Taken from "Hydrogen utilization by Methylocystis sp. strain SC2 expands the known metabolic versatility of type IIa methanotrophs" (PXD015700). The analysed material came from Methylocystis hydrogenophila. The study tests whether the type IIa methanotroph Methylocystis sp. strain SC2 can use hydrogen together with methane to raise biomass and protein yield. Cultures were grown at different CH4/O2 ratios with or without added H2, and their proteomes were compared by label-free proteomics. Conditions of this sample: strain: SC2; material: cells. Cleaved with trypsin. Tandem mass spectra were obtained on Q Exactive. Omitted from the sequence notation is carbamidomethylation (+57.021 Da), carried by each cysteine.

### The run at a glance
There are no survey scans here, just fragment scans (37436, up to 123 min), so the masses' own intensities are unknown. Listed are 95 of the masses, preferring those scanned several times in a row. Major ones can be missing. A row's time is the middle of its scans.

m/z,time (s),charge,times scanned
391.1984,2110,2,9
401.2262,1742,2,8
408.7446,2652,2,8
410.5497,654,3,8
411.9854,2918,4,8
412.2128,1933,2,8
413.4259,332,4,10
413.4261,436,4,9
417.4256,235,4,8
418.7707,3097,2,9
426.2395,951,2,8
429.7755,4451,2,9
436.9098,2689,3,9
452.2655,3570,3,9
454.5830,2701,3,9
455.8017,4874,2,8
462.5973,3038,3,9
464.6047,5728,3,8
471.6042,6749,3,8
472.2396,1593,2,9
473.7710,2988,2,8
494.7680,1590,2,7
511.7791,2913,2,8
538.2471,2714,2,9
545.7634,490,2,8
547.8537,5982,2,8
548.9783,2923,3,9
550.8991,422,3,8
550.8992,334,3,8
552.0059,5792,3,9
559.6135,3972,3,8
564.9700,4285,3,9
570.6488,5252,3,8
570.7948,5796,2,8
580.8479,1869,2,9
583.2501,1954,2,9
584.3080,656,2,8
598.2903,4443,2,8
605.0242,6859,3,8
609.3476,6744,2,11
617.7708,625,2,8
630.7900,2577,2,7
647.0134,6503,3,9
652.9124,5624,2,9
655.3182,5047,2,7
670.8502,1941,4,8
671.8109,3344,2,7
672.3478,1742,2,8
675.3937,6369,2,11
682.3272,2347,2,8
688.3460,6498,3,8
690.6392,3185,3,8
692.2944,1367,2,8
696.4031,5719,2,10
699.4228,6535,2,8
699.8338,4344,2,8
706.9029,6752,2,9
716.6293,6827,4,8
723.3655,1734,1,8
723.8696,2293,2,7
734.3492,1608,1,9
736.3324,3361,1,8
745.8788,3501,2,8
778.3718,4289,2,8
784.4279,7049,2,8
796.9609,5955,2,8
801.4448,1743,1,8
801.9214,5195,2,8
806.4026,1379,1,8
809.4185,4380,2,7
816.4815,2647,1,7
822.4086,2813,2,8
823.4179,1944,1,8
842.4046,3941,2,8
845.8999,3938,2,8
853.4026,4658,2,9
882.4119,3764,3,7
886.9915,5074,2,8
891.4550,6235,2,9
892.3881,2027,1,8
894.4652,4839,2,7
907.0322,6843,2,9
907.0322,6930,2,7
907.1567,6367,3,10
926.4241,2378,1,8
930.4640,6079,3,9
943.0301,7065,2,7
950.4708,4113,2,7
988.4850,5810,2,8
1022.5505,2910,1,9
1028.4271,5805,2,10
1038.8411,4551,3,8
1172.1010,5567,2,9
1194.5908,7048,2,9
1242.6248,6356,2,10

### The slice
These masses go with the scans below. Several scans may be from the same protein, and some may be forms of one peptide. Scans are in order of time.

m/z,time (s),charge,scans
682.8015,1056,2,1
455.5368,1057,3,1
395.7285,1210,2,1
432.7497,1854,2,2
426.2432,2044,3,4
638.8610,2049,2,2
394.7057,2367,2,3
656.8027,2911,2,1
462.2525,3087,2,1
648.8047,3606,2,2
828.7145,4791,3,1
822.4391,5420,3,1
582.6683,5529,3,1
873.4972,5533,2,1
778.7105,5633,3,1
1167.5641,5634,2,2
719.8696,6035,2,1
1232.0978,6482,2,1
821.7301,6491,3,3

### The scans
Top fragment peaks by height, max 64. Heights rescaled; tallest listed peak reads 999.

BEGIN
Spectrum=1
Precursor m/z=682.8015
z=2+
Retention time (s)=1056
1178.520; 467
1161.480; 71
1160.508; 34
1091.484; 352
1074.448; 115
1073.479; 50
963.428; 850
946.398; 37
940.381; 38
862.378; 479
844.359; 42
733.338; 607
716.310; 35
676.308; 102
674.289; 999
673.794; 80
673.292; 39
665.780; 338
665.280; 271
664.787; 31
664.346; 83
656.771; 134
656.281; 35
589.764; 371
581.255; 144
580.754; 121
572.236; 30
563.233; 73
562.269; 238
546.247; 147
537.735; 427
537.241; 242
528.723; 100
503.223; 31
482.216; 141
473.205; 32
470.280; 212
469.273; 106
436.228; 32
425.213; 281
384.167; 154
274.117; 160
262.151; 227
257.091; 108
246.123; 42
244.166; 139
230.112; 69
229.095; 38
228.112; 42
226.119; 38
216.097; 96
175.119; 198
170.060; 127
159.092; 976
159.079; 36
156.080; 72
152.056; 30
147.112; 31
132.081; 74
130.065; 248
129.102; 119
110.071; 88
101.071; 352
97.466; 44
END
Interpreted peaks: {"674.289": "precursor-NH3++", "159.092": "imm(W)", "963.428": "y8", "733.338": "y6", "862.378": "y7", "1178.520": "y10", "537.735": "y9-NH3++", "589.764": "y10++", "101.071": "imm(Q)", "1091.484": "y9", "425.213": "y3", "537.241": "y9-H2O++", "562.269": "y4", "262.151": "y2", "175.119": "y1", "274.117": "b2", "384.167": "b3-H2O", "546.247": "y9++", "581.255": "y10-NH3++", "482.216": "y8++", "580.754": "y10-H2O++", "1074.448": "y9-NH3", "676.308": "y5", "216.097": "internal SQ", "110.071": "imm(H)", "673.794": "precursor-H2O++", "1161.480": "y10-NH3", "230.112": "internal QT", "1073.479": "y9-H2O", "246.123": "a2", "844.359": "y7-H2O", "940.381": "b8", "946.398": "y8-NH3", "716.310": "y6-NH3", "1160.508": "y10-H2O", "473.205": "y8-H2O++", "503.223": "b4"}
Call: WSQTEGNHYSR, probability 99%
Protein: TonB-dependent receptor (EHO51_01055, A0A3G8M1A0, Methylocystis rosea)

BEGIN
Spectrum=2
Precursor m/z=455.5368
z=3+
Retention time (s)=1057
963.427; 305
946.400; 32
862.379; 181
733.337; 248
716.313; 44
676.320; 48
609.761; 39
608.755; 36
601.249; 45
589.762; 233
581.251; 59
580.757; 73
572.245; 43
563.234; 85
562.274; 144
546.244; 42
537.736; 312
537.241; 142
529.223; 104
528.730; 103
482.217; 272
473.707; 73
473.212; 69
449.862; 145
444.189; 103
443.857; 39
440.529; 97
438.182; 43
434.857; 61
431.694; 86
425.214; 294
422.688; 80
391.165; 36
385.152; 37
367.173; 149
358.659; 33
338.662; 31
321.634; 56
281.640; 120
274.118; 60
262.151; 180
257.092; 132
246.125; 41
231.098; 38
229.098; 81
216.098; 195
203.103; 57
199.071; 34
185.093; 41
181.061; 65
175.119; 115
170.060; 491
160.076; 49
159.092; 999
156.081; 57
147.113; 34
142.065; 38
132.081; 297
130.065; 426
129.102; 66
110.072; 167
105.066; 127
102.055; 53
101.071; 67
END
The same neutral mass as scan 1, at another charge and at about the same time. The peaks in common include that scan's y4, y5, y6, y7, y8, y8++, y9++ and y10++.
Interpreted peaks: {"159.092": "imm(W)", "537.736": "y9-NH3++", "963.427": "y8", "425.214": "y3", "482.217": "y8++", "733.337": "y6", "589.762": "y10++", "216.098": "internal SQ", "862.379": "y7", "262.151": "y2", "110.072": "imm(H)", "367.173": "y6++", "449.862": "precursor-NH3+++", "562.274": "y4", "537.241": "y9-H2O++", "281.640": "y4++", "175.119": "y1", "431.694": "y7++", "422.688": "y7-H2O++", "473.707": "y8-NH3++", "580.757": "y10-H2O++", "473.212": "y8-H2O++", "101.071": "imm(Q)", "274.118": "b2", "581.251": "y10-NH3++", "203.103": "internal TE-CO", "102.055": "imm(E)", "676.320": "y5", "716.313": "y6-NH3", "546.244": "y9++", "246.125": "a2", "231.098": "internal TE", "385.152": "b3-NH3", "358.659": "y6-NH3++", "946.400": "y8-NH3", "338.662": "y5++"}
Call: WSQTEGNHYSR, probability 99%
Protein: TonB-dependent receptor (EHO51_01055, A0A3G8M1A0, Methylocystis rosea)

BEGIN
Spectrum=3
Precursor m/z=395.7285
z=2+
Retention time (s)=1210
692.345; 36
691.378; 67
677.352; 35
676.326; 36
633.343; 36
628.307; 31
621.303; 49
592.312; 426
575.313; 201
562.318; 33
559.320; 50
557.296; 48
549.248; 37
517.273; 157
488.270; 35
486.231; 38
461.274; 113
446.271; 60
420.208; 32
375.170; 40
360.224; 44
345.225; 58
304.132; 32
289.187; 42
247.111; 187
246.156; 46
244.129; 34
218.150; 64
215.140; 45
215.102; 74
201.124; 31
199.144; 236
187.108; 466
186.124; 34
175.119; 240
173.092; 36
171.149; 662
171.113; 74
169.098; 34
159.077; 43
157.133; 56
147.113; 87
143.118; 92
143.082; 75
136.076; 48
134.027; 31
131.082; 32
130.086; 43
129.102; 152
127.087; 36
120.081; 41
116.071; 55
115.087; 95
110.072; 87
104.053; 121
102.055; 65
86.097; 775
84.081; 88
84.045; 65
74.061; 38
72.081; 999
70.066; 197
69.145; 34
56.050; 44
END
Interpreted peaks: {"72.081": "imm(V)", "171.149": "a2", "592.312": "y6", "199.144": "b2", "129.102": "y1-H2O", "104.053": "imm(M)", "461.274": "y5", "84.081": "imm(K-NH3)", "147.113": "y1", "691.378": "y7", "218.150": "y2", "360.224": "y4", "130.086": "y1-NH3", "289.187": "y3", "375.170": "internal MTAA", "74.061": "imm(T)", "244.129": "internal TAA", "304.132": "internal MTA", "201.124": "y2-NH3"}
Call: VVMTAAAK, probability 99%
Protein: Coenzyme A biosynthesis bifunctional protein CoaBC (coaBC, A0A3G8M3H4, Methylocystis rosea)

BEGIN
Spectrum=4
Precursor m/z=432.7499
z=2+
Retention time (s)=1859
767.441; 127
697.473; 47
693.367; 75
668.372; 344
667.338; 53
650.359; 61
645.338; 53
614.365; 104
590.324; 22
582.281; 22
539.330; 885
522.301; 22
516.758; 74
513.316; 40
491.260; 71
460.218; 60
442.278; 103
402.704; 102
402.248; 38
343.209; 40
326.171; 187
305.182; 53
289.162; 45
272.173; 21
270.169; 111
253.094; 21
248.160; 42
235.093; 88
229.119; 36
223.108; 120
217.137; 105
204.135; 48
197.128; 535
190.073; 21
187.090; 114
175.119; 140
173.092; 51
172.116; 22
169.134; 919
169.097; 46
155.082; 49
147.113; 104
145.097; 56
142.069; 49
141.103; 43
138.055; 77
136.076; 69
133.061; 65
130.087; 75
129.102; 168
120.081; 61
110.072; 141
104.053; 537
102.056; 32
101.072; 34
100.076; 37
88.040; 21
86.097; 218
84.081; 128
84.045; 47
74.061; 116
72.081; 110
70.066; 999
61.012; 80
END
Interpreted peaks: {"70.066": "imm(P)", "169.134": "a2", "539.330": "y5", "197.128": "b2", "668.372": "y6", "326.171": "b3", "175.119": "y1", "767.441": "y7", "270.169": "y5++", "72.081": "imm(V)", "442.278": "y4", "650.359": "y6-H2O", "84.045": "imm(E-H2O)", "169.097": "internal PA", "141.103": "internal PA-CO", "229.119": "internal VE", "102.056": "imm(E)", "522.301": "y5-NH3"}
Call: PVEPPAVR, probability 98%
Protein: TonB-dependent receptor (EHO51_01055, A0A3G8M1A0, Methylocystis rosea)

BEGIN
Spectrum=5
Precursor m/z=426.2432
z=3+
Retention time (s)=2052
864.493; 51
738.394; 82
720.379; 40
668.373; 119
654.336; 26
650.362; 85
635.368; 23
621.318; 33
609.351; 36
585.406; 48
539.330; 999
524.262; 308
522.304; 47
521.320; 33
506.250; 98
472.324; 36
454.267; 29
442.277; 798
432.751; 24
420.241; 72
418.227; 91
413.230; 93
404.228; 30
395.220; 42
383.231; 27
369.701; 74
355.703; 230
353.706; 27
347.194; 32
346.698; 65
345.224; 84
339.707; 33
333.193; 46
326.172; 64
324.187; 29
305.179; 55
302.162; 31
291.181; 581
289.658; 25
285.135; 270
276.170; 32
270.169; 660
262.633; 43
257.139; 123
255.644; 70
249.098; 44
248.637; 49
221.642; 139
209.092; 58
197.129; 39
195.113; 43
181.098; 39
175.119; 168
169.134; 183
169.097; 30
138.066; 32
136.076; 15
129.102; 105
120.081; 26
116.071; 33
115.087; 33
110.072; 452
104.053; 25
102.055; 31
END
Against scan 4, this peptide measures about 412.22 Da heavier. Shared peaks include scan 4's y1, y4, y5, y5++ and y6. Shifted by that mass: that scan's b2 to 609.351 (b5 here), b3 to 738.394 (b6 here).
Interpreted peaks: {"539.330": "y5", "442.277": "y4", "270.169": "y5++", "110.072": "imm(H)", "285.135": "b2", "169.134": "internal PV-CO", "175.119": "y1", "221.642": "y4++", "257.139": "a2", "668.373": "y6", "413.230": "b3", "418.227": "b7++", "650.362": "y6-H2O", "345.224": "y3", "738.394": "b6", "369.701": "b6++", "420.241": "precursor-H2O+++", "255.644": "b4++", "326.172": "internal PVE", "305.179": "b5++", "864.493": "y8", "522.304": "y5-NH3", "195.113": "internal PP", "395.220": "b3-H2O", "720.379": "b6-H2O", "197.129": "internal PV", "609.351": "b5", "276.170": "internal FK", "102.055": "imm(E)", "169.097": "internal PA", "454.267": "internal KPVE", "120.081": "imm(F)", "432.751": "y8++"}
Call: HFKPVEPPAVR, probability 99%
Protein: TonB-dependent receptor (EHO51_01055, A0A3G8M1A0, Methylocystis rosea)

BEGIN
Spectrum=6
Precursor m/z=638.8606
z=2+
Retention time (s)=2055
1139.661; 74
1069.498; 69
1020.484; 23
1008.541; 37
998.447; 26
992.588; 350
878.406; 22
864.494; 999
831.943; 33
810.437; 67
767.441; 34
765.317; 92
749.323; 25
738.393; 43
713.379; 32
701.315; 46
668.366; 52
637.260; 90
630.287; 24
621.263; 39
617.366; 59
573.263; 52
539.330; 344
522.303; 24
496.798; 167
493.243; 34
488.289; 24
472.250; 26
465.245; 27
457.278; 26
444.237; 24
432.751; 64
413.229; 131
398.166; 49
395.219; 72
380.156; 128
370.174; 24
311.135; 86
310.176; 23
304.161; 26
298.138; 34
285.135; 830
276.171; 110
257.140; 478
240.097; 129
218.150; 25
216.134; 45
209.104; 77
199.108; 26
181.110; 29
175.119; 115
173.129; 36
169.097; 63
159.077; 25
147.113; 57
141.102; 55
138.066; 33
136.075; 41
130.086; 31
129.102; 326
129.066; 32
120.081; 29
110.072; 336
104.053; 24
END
The same neutral mass as scan 5, at another charge and at about the same time. Recurring here: scan 5's b2, b3, b6, y1, y5, y8 and y8++.
Interpreted peaks: {"864.494": "y8", "285.135": "b2", "257.140": "a2", "992.588": "y9", "539.330": "y5", "110.072": "imm(H)", "496.798": "y9++", "413.229": "b3", "175.119": "y1", "276.171": "internal FK", "1139.661": "y10", "395.219": "b3-H2O", "432.751": "y8++", "169.097": "internal PA", "141.102": "internal PA-CO", "738.393": "b6", "767.441": "y7", "120.081": "imm(F)", "488.289": "y9-NH3++", "522.303": "y5-NH3"}
Call: HFKPVEPPAVR, probability 99%
Protein: TonB-dependent receptor (EHO51_01055, A0A3G8M1A0, Methylocystis rosea)

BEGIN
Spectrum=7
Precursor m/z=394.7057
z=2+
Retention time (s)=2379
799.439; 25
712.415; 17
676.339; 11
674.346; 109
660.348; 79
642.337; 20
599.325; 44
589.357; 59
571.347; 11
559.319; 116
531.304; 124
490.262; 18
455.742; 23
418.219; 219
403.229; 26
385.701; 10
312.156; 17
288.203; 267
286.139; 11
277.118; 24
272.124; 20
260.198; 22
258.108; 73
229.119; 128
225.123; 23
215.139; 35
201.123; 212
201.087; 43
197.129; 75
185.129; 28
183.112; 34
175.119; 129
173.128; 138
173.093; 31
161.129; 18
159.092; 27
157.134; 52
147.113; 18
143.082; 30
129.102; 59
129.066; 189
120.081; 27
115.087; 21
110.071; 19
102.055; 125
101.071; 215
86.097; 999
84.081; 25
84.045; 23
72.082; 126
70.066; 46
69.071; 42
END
Interpreted peaks: {"86.097": "imm(L/I)", "418.219": "y3", "101.071": "a2", "129.066": "b2", "175.119": "y1", "102.055": "imm(E)", "531.304": "y4", "660.348": "y5", "258.108": "b3", "201.087": "internal AE", "173.093": "internal AE-CO", "159.092": "imm(W)", "84.045": "imm(E-H2O)", "642.337": "y5-H2O", "385.701": "precursor-H2O++"}
Call: GAEIGWR, probability 90%
Protein: TonB-dependent receptor (EHO51_01055, A0A3G8M1A0, Methylocystis rosea)

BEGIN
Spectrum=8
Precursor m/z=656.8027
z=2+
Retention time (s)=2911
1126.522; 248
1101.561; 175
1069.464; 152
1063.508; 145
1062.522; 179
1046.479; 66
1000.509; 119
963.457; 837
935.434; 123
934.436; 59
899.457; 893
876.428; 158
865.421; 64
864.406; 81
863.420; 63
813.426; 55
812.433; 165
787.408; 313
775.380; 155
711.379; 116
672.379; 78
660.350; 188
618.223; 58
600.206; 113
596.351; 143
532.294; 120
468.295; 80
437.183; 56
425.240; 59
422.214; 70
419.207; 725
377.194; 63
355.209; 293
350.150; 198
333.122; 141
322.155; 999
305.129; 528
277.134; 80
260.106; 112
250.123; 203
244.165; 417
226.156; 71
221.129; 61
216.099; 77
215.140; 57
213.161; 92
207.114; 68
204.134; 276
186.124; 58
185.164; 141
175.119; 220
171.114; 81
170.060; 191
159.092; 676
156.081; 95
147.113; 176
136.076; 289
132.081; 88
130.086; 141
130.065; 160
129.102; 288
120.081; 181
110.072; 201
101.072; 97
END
Interpreted peaks: {"322.155": "y2", "899.457": "y8-CH4SO", "963.457": "y8", "419.207": "y3", "159.092": "imm(W)", "305.129": "y2-NH3", "355.209": "y3-CH4SO", "136.076": "imm(Y)", "1126.522": "y9", "175.119": "y1", "350.150": "b2", "660.350": "y5", "1062.522": "y9-CH4SO", "812.433": "y7-CH4SO", "876.428": "y7", "775.380": "y6", "596.351": "y5-CH4SO", "532.294": "y4", "711.379": "y6-CH4SO", "101.072": "imm(Q)", "468.295": "y4-CH4SO", "437.183": "b3"}
Call: WYSTDQIPM(ox)R, probability 99%
Protein: TonB-dependent receptor (EHO51_01055, A0A3G8M1A0, Methylocystis rosea)

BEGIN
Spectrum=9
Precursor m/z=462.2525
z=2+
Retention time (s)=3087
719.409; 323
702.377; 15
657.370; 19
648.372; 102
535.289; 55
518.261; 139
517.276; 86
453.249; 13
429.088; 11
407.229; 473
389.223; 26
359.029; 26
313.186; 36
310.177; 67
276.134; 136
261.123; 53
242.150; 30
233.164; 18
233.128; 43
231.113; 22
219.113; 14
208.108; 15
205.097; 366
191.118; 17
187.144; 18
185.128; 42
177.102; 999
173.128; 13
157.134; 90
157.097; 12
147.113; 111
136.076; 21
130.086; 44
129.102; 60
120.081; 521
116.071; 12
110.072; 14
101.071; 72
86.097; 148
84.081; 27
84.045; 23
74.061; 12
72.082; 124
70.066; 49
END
Interpreted peaks: {"177.102": "a2", "120.081": "imm(F)", "407.229": "y3", "205.097": "b2", "719.409": "y6", "86.097": "imm(L/I)", "518.261": "y4-NH3", "276.134": "b3", "147.113": "y1", "648.372": "y5", "157.134": "internal AI-CO", "517.276": "b5", "101.071": "imm(Q)", "310.177": "y2", "129.102": "y1-H2O", "535.289": "y4", "261.123": "internal PY", "70.066": "imm(P)", "130.086": "y1-NH3", "233.128": "internal PY-CO", "185.128": "internal AI", "313.186": "internal AIQ", "242.150": "internal IQ", "84.081": "imm(K-NH3)", "389.223": "b4", "84.045": "imm(Q-NH3)", "136.076": "imm(Y)", "191.118": "internal FA-CO", "702.377": "y6-NH3", "219.113": "internal FA", "453.249": "precursor-H2O++"}
Call: GFAIQPYK, probability 99%
Protein: TonB-dependent receptor (EHO51_01055, A0A3G8M1A0, Methylocystis rosea)

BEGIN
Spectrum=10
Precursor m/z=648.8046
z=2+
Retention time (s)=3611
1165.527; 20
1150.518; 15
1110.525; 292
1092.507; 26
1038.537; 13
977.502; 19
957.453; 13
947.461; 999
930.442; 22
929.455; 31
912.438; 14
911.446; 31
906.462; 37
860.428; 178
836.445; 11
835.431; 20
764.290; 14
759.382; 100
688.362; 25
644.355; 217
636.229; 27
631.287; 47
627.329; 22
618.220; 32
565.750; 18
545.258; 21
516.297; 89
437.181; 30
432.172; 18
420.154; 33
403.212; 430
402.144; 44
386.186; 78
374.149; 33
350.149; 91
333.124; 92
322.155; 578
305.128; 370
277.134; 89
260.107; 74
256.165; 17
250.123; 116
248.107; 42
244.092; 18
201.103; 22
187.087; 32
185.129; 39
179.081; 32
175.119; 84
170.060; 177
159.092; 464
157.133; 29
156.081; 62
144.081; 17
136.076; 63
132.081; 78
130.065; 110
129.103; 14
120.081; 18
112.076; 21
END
Relative to scan 8, the neutral mass is about 16.00 Da lighter. The peaks in common include that scan's b2, b3 and y1. Moved by the same mass: scan 8's y3 to 403.212, y4 to 516.297, y5 to 644.355, y6 to 759.382, y7 to 860.428.
Interpreted peaks: {"947.461": "y8", "322.155": "a2", "159.092": "imm(W)", "403.212": "y3", "1110.525": "y9", "644.355": "y5", "860.428": "y7", "759.382": "y6", "350.149": "b2", "516.297": "y4", "175.119": "y1", "386.186": "y3-NH3", "136.076": "imm(Y)", "929.455": "y8-H2O", "437.181": "b3", "1092.507": "y9-H2O", "930.442": "y8-NH3", "627.329": "y5-NH3", "244.092": "internal DQ", "432.172": "internal STDQ", "764.290": "b6-NH3"}
Call: WYSTDQIPMR, probability 99%
Protein: TonB-dependent receptor (EHO51_01055, A0A3G8M1A0, Methylocystis rosea)

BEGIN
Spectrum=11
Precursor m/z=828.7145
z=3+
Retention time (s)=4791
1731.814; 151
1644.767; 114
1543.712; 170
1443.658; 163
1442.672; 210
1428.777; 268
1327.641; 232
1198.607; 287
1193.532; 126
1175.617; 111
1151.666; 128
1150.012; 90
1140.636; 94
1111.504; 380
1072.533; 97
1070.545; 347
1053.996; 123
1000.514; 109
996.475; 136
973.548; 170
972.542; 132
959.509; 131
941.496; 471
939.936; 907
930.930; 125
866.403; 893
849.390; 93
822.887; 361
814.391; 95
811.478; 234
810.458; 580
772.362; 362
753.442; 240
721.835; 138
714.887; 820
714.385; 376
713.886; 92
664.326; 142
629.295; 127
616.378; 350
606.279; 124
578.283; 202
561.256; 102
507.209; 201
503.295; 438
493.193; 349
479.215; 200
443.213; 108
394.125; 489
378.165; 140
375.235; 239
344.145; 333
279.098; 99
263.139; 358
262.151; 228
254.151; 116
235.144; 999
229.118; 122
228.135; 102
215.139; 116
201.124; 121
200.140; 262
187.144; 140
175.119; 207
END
Interpreted peaks: nothing assigned
Call: unidentified

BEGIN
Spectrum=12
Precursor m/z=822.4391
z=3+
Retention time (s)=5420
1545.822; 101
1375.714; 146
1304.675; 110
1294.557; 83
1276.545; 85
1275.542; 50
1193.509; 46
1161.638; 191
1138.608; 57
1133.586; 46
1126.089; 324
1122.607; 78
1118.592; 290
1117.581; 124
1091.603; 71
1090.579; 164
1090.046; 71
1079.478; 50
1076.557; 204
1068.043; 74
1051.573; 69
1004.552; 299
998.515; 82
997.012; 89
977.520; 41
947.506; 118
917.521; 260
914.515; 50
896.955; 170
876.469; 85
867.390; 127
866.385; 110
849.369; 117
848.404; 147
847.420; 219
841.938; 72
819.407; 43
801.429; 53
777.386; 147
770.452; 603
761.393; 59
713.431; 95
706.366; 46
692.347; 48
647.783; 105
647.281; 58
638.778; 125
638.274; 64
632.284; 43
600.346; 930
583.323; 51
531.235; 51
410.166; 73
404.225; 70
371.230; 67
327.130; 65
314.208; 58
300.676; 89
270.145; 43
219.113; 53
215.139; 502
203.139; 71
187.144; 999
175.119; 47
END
Interpreted peaks: {"187.144": "a2", "600.346": "y5", "770.452": "y7", "215.139": "b2", "1126.089": "y21++", "1004.552": "y9", "1118.592": "y10", "917.521": "y8", "1076.557": "y20++", "1161.638": "b12", "1375.714": "y12", "1117.581": "y21-NH3++", "1304.675": "y11", "1545.822": "y14", "713.431": "y6", "300.676": "y5++", "998.515": "y18++", "1068.043": "y20-NH3++", "841.938": "y15++", "404.225": "y3", "371.230": "b4", "314.208": "b3", "583.323": "y5-NH3", "175.119": "y1", "977.520": "b10"}
Call: TIVGVNAQHGIAWNSFGLPVQTR, probability 99%
Protein: TonB-dependent receptor (EHO51_01055, A0A3G8M1A0, Methylocystis rosea)
Apparently also in the isolation window: TSVGESLVGDGNEVAHIDLIMGPR (3+), giving y7 801.429, y8 914.515, y9 1051.573, y10 1122.607

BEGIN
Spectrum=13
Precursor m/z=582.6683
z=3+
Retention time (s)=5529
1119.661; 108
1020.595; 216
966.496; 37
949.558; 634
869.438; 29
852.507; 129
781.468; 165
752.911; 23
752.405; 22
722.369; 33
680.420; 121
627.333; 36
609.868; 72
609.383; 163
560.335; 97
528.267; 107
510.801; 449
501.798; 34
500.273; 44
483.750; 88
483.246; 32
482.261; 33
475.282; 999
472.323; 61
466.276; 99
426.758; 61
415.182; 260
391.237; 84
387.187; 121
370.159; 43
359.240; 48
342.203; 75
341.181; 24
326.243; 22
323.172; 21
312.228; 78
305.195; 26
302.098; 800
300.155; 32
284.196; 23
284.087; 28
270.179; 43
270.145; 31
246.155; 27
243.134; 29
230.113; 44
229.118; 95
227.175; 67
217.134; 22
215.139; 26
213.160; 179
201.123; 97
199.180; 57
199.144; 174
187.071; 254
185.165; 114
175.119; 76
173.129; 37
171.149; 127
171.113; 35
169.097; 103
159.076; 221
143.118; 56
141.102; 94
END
Interpreted peaks: {"475.282": "y9++", "302.098": "b3", "949.558": "y9", "510.801": "y10++", "415.182": "b4", "187.071": "b2", "159.076": "a2", "1020.595": "y10", "213.160": "internal LV", "199.144": "internal VV", "781.468": "y7", "609.383": "y5", "852.507": "y8", "171.149": "internal VV-CO", "680.420": "y6", "387.187": "a4", "185.165": "internal LV-CO", "1119.661": "y11", "528.267": "b5", "169.097": "internal AP", "466.276": "y9-H2O++", "201.123": "internal DL-CO", "560.335": "y11++", "229.118": "internal DL", "141.102": "internal AP-CO", "391.237": "y7++", "312.228": "internal LVV", "175.119": "y1", "342.203": "internal DLL", "609.868": "y12++", "227.175": "internal LL", "426.758": "y8++", "472.323": "y4", "199.180": "internal LL-CO", "143.118": "internal VA-CO", "359.240": "y3", "500.273": "a5", "270.179": "internal VVA", "627.333": "b6", "171.113": "internal VA", "501.798": "y10-H2O++", "300.155": "internal ADL", "270.145": "internal PAT", "284.087": "b3-H2O", "246.155": "y2", "305.195": "y5++", "341.181": "internal APAT", "326.243": "internal LLV"}
Call: DADLLVVAPATAHILAR, probability 99%
Protein: Coenzyme A biosynthesis bifunctional protein CoaBC (coaBC, A0A3G8M3H4, Methylocystis rosea)

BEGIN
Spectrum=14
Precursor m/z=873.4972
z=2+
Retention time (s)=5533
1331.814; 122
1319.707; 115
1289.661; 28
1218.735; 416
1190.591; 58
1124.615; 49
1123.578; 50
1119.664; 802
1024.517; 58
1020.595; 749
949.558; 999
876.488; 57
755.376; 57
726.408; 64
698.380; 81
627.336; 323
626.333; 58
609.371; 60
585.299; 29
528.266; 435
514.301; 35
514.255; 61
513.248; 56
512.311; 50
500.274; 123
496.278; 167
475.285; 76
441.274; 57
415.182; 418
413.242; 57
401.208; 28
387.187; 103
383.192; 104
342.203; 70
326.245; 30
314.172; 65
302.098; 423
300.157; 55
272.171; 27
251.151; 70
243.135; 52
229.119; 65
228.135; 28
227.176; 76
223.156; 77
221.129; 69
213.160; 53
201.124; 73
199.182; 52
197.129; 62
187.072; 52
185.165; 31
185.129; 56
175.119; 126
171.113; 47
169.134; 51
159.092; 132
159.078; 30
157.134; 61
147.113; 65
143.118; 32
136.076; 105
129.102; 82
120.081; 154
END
Same neutral mass as scan 13, at another charge and at about the same time. Shared peaks include that scan's b4, b5, b6, y1, y9, y9++, y10 and y11.
Interpreted peaks: {"949.558": "y9", "1119.664": "y11", "1020.595": "y10", "528.266": "b5", "302.098": "b3", "415.182": "b4", "1218.735": "y12", "627.336": "b6", "175.119": "y1", "500.274": "a5", "1331.814": "y13", "387.187": "a4", "223.156": "internal HI-CO", "227.176": "internal LL", "475.285": "y9++", "201.124": "internal DL-CO", "251.151": "internal HI", "342.203": "internal DLL", "229.119": "internal DL", "726.408": "b7", "157.134": "internal LA-CO", "876.488": "b9-H2O", "441.274": "internal DLLV", "413.242": "internal ADLL", "185.129": "internal LA", "300.157": "internal ADL", "213.160": "internal LV", "199.182": "internal LL-CO", "187.072": "b2", "171.113": "internal VA", "143.118": "internal VA-CO", "185.165": "internal LV-CO", "326.245": "internal LLV", "159.078": "a2"}
Call: DADLLVVAPATAHILAR, probability 99%
Protein: Coenzyme A biosynthesis bifunctional protein CoaBC (coaBC, A0A3G8M3H4, Methylocystis rosea)

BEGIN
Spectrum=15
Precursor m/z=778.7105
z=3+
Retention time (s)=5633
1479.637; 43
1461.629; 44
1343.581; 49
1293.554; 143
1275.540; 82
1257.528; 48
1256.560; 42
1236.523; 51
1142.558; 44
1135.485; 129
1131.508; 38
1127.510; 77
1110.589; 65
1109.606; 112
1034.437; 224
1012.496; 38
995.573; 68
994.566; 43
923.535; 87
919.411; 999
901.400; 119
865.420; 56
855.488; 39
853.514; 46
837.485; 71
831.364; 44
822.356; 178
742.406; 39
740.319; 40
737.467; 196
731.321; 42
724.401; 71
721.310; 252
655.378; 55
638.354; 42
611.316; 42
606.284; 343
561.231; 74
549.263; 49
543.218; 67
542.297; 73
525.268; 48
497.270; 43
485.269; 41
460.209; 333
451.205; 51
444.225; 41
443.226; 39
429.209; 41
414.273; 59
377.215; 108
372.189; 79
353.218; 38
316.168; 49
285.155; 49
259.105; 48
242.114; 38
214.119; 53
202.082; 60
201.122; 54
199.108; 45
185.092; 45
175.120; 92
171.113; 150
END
Interpreted peaks: {"919.411": "y9", "606.284": "y6", "460.209": "y9++", "721.310": "y7", "1034.437": "y10", "822.356": "y8", "171.113": "b2", "1293.554": "y13", "1135.485": "y11", "901.400": "y9-H2O", "377.215": "y3", "175.120": "y1", "1275.540": "y13-H2O", "372.189": "b4", "542.297": "b6", "837.485": "b9-H2O", "724.401": "b8-H2O", "202.082": "internal NS", "655.378": "b7", "201.122": "internal LS", "214.119": "internal VN", "1236.523": "y12", "451.205": "y9-H2O++", "285.155": "b3", "549.263": "y5", "259.105": "internal NSG", "525.268": "b6-NH3", "199.108": "internal PT", "1461.629": "y14-H2O", "1479.637": "y14", "731.321": "y14-H2O++", "638.354": "b7-NH3", "429.209": "b5", "444.225": "internal SLWG", "740.319": "y14++", "742.406": "b8", "855.488": "b9"}
Call: AVNSGLLSLWGTTDPTDGGDTTR, probability 99%
Protein: TonB-dependent receptor (EHO51_01055, A0A3G8M1A0, Methylocystis rosea)

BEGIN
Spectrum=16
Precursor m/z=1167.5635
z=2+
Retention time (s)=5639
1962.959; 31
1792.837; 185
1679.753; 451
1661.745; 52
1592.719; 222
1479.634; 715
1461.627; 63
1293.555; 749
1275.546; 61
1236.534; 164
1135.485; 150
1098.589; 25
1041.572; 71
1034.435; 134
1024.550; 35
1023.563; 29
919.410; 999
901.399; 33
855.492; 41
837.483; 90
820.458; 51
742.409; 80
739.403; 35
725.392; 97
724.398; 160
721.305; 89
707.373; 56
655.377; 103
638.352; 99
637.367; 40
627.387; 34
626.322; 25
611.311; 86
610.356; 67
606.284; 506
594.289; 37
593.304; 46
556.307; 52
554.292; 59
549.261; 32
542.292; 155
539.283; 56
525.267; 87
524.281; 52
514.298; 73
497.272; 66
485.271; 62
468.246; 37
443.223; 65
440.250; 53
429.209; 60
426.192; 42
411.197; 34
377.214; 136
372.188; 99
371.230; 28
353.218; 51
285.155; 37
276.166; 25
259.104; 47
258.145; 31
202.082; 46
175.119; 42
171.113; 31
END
Same neutral mass as scan 15, at another charge and at about the same time. Recurring here: scan 15's y6, y7, y9, y10, y11, y12, y13 and y14.
Interpreted peaks: {"919.410": "y9", "1293.555": "y13", "1479.634": "y14", "606.284": "y6", "1679.753": "y16", "1592.719": "y15", "1792.837": "y17", "1236.534": "y12", "724.398": "b8-H2O", "542.292": "b6", "1135.485": "y11", "377.214": "y3", "1034.435": "y10", "655.377": "b7", "638.352": "b7-NH3", "372.188": "b4", "837.483": "b9-H2O", "721.305": "y7", "525.267": "b6-NH3", "742.409": "b8", "514.298": "a6", "1041.572": "b10", "1461.627": "y14-H2O", "1275.546": "y13-H2O", "429.209": "b5", "524.281": "b6-H2O", "1661.745": "y16-H2O", "259.104": "internal NSG", "202.082": "internal NS", "175.119": "y1", "855.492": "b9", "637.367": "b7-H2O", "285.155": "b3", "1024.550": "b10-NH3", "411.197": "b5-H2O", "901.399": "y9-H2O", "549.261": "y5", "171.113": "b2", "258.145": "internal SGL", "1023.563": "b10-H2O", "371.230": "internal SGLL", "276.166": "y2", "1098.589": "b11"}
Call: AVNSGLLSLWGTTDPTDGGDTTR, probability 99%
Protein: TonB-dependent receptor (EHO51_01055, A0A3G8M1A0, Methylocystis rosea)

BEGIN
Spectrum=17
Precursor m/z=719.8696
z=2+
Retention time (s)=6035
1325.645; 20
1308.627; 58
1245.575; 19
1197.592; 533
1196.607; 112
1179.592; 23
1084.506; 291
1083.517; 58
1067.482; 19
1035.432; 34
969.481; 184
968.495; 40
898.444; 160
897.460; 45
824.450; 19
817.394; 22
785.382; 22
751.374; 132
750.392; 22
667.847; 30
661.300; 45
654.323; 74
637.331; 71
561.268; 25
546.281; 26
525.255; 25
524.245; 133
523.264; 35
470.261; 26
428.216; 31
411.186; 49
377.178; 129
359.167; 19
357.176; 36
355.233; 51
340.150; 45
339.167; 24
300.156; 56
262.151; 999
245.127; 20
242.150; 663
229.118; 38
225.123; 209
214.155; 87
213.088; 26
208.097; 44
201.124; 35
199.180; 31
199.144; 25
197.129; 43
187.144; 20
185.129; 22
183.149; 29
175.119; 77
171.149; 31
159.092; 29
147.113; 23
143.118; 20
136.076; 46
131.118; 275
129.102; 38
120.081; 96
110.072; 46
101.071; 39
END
Interpreted peaks: {"262.151": "y2", "242.150": "b2", "1197.592": "y10", "1084.506": "y9", "225.123": "b2-NH3", "969.481": "y8", "898.444": "y7", "524.245": "y4", "751.374": "y6", "377.178": "y3", "120.081": "imm(F)", "214.155": "a2", "175.119": "y1", "654.323": "y11-H2O++", "637.331": "y5", "1308.627": "y11-NH3", "300.156": "internal LDA", "355.233": "b3", "101.071": "imm(Q)", "229.118": "internal LD", "357.176": "internal QLD", "201.124": "internal LD-CO", "428.216": "internal QLDA", "470.261": "b4", "785.382": "b7-NH3", "245.127": "y2-NH3", "1325.645": "y11", "359.167": "y3-H2O", "1067.482": "y9-NH3"}
Call: IQLDAFNIFN(deam)SR, probability 99%
Protein: TonB-dependent receptor (EHO51_01055, A0A3G8M1A0, Methylocystis rosea)

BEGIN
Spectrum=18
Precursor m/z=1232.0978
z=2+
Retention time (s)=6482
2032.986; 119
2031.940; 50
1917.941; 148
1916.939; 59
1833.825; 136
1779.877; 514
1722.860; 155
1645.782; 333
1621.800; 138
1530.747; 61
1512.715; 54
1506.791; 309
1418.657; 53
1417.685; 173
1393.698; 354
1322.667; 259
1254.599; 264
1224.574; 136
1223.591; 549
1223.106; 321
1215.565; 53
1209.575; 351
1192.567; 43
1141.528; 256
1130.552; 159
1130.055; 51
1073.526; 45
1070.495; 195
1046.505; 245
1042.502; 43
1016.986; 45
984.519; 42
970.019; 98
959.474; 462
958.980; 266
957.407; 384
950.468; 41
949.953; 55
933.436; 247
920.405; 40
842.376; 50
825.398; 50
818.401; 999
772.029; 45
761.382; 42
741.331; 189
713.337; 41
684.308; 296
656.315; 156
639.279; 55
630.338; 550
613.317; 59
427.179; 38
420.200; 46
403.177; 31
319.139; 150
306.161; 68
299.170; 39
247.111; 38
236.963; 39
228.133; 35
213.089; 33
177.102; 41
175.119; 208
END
Interpreted peaks: {"818.401": "y7", "630.338": "y5", "1223.591": "precursor-NH3++", "1779.877": "y16", "959.474": "y17++ 13C", "957.407": "b9", "1393.698": "y12", "1209.575": "y10", "1645.782": "b15", "1223.106": "precursor-H2O++", "1506.791": "y13", "684.308": "b6", "958.980": "y17++", "1254.599": "b12", "1322.667": "y11", "1141.528": "b11", "933.436": "y8", "1046.505": "y9", "175.119": "y1", "1070.495": "b10", "741.331": "b7", "1417.685": "b13", "656.315": "a6", "1722.860": "y15", "319.139": "b3", "1621.800": "y14", "1833.825": "b17", "306.161": "y2", "1530.747": "b14", "1916.939": "y17", "613.317": "y5-NH3", "949.953": "y17-H2O++", "1130.055": "y20++", "842.376": "b8", "2031.940": "y18", "420.200": "y3", "1042.502": "a10", "1192.567": "y10-NH3", "761.382": "y6", "950.468": "y17-NH3++", "177.102": "a2", "713.337": "a7", "228.133": "internal NL", "403.177": "y3-NH3"}
Call: GFNLDHGTDLALYLDGMPLNMR, probability 99%
Protein: TonB-dependent receptor (EHO51_01055, A0A3G8M1A0, Methylocystis rosea)

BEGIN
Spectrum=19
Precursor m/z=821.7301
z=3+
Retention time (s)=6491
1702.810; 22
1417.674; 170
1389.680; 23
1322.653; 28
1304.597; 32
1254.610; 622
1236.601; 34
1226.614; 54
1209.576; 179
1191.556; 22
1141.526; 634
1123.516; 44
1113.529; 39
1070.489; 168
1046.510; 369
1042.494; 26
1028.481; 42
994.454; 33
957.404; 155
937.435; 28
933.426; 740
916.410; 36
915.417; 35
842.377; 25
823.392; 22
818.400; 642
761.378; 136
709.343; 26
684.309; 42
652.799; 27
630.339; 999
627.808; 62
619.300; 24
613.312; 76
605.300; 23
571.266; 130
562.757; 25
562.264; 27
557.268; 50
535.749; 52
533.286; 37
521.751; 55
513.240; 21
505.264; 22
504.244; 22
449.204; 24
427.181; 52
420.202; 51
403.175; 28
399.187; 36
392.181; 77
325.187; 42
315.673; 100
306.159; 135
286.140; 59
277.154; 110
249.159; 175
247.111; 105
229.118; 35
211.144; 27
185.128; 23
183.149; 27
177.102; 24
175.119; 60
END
The same neutral mass as scan 18, in a different charge state and at about the same time. Shared peaks include that scan's y3, y5, y6, y7, y8, y9, y10 and y11.
Interpreted peaks: {"630.339": "y5", "933.426": "y8", "818.400": "y7", "1141.526": "b11", "1254.610": "b12", "1046.510": "y9", "1209.576": "y10", "249.159": "internal LY-CO", "1417.674": "b13", "1070.489": "b10", "957.404": "b9", "761.378": "y6", "306.159": "y2", "571.266": "b11++", "277.154": "internal LY", "315.673": "y5++", "392.181": "internal YLD", "613.312": "y5-NH3", "627.808": "b12++", "175.119": "y1", "286.140": "internal LDG", "1226.614": "a12", "535.749": "b10++", "420.202": "y3", "1123.516": "b11-H2O", "684.309": "b6", "325.187": "internal PLN", "1113.529": "a11", "533.286": "y4", "915.417": "y8-H2O", "229.118": "internal LD", "1236.601": "b12-H2O", "403.175": "y3-NH3", "1322.653": "y11", "183.149": "internal PL-CO", "562.264": "b11-H2O++", "211.144": "internal PL", "1042.494": "a10", "709.343": "b13++", "842.377": "b8", "562.757": "b11-NH3++", "177.102": "a2", "449.204": "internal YLDG", "619.300": "b12-NH3++", "1389.680": "a13", "185.128": "internal LA", "505.264": "internal LYLD", "1702.810": "b16", "823.392": "b15++", "1191.556": "y10-H2O"}
Call: GFNLDHGTDLALYLDGMPLNMR, probability 99%
Protein: TonB-dependent receptor (EHO51_01055, A0A3G8M1A0, Methylocystis rosea)

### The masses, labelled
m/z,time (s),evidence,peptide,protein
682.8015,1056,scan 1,WSQTEGNHYSR,TonB-dependent receptor (A0A3G8M1A0)
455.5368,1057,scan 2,WSQTEGNHYSR,TonB-dependent receptor (A0A3G8M1A0)
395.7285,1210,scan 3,VVMTAAAK,coaBC
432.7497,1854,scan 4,PVEPPAVR,TonB-dependent receptor (A0A3G8M1A0)
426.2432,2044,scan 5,HFKPVEPPAVR,TonB-dependent receptor (A0A3G8M1A0)
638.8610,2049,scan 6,HFKPVEPPAVR,TonB-dependent receptor (A0A3G8M1A0)
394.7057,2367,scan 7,GAEIGWR,TonB-dependent receptor (A0A3G8M1A0)
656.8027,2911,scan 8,WYSTDQIPM(ox)R,TonB-dependent receptor (A0A3G8M1A0)
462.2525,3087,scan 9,GFAIQPYK,TonB-dependent receptor (A0A3G8M1A0)
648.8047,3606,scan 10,WYSTDQIPMR,TonB-dependent receptor (A0A3G8M1A0)
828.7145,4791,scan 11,unlabelled,-
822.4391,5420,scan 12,TIVGVNAQHGIAWNSFGLPVQTR,TonB-dependent receptor (A0A3G8M1A0)
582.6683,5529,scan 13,DADLLVVAPATAHILAR,coaBC
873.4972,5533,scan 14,DADLLVVAPATAHILAR,coaBC
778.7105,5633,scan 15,AVNSGLLSLWGTTDPTDGGDTTR,TonB-dependent receptor (A0A3G8M1A0)
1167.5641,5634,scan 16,AVNSGLLSLWGTTDPTDGGDTTR,TonB-dependent receptor (A0A3G8M1A0)
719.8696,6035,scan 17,IQLDAFNIFN(deam)SR,TonB-dependent receptor (A0A3G8M1A0)
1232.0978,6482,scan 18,GFNLDHGTDLALYLDGMPLNMR,TonB-dependent receptor (A0A3G8M1A0)
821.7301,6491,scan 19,GFNLDHGTDLALYLDGMPLNMR,TonB-dependent receptor (A0A3G8M1A0)

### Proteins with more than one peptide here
- Scans 1, 2, 4, 5, 6, 7, 8, 9, 10, 12, 15, 16, 17, 18 and 19: 10 peptides of TonB-dependent receptor (EHO51_01055, A0A3G8M1A0, Methylocystis rosea). These scans cover residues 129-150, 217-224, 279-311, 318-328, 364-386, 554-560, 723-734 and 773-783 of its 807 residues.
- Scans 3, 13 and 14: 2 peptides of Coenzyme A biosynthesis bifunctional protein CoaBC (coaBC, A0A3G8M3H4, Methylocystis rosea). These scans cover residues 44-51 and 88-104 of its 421 residues.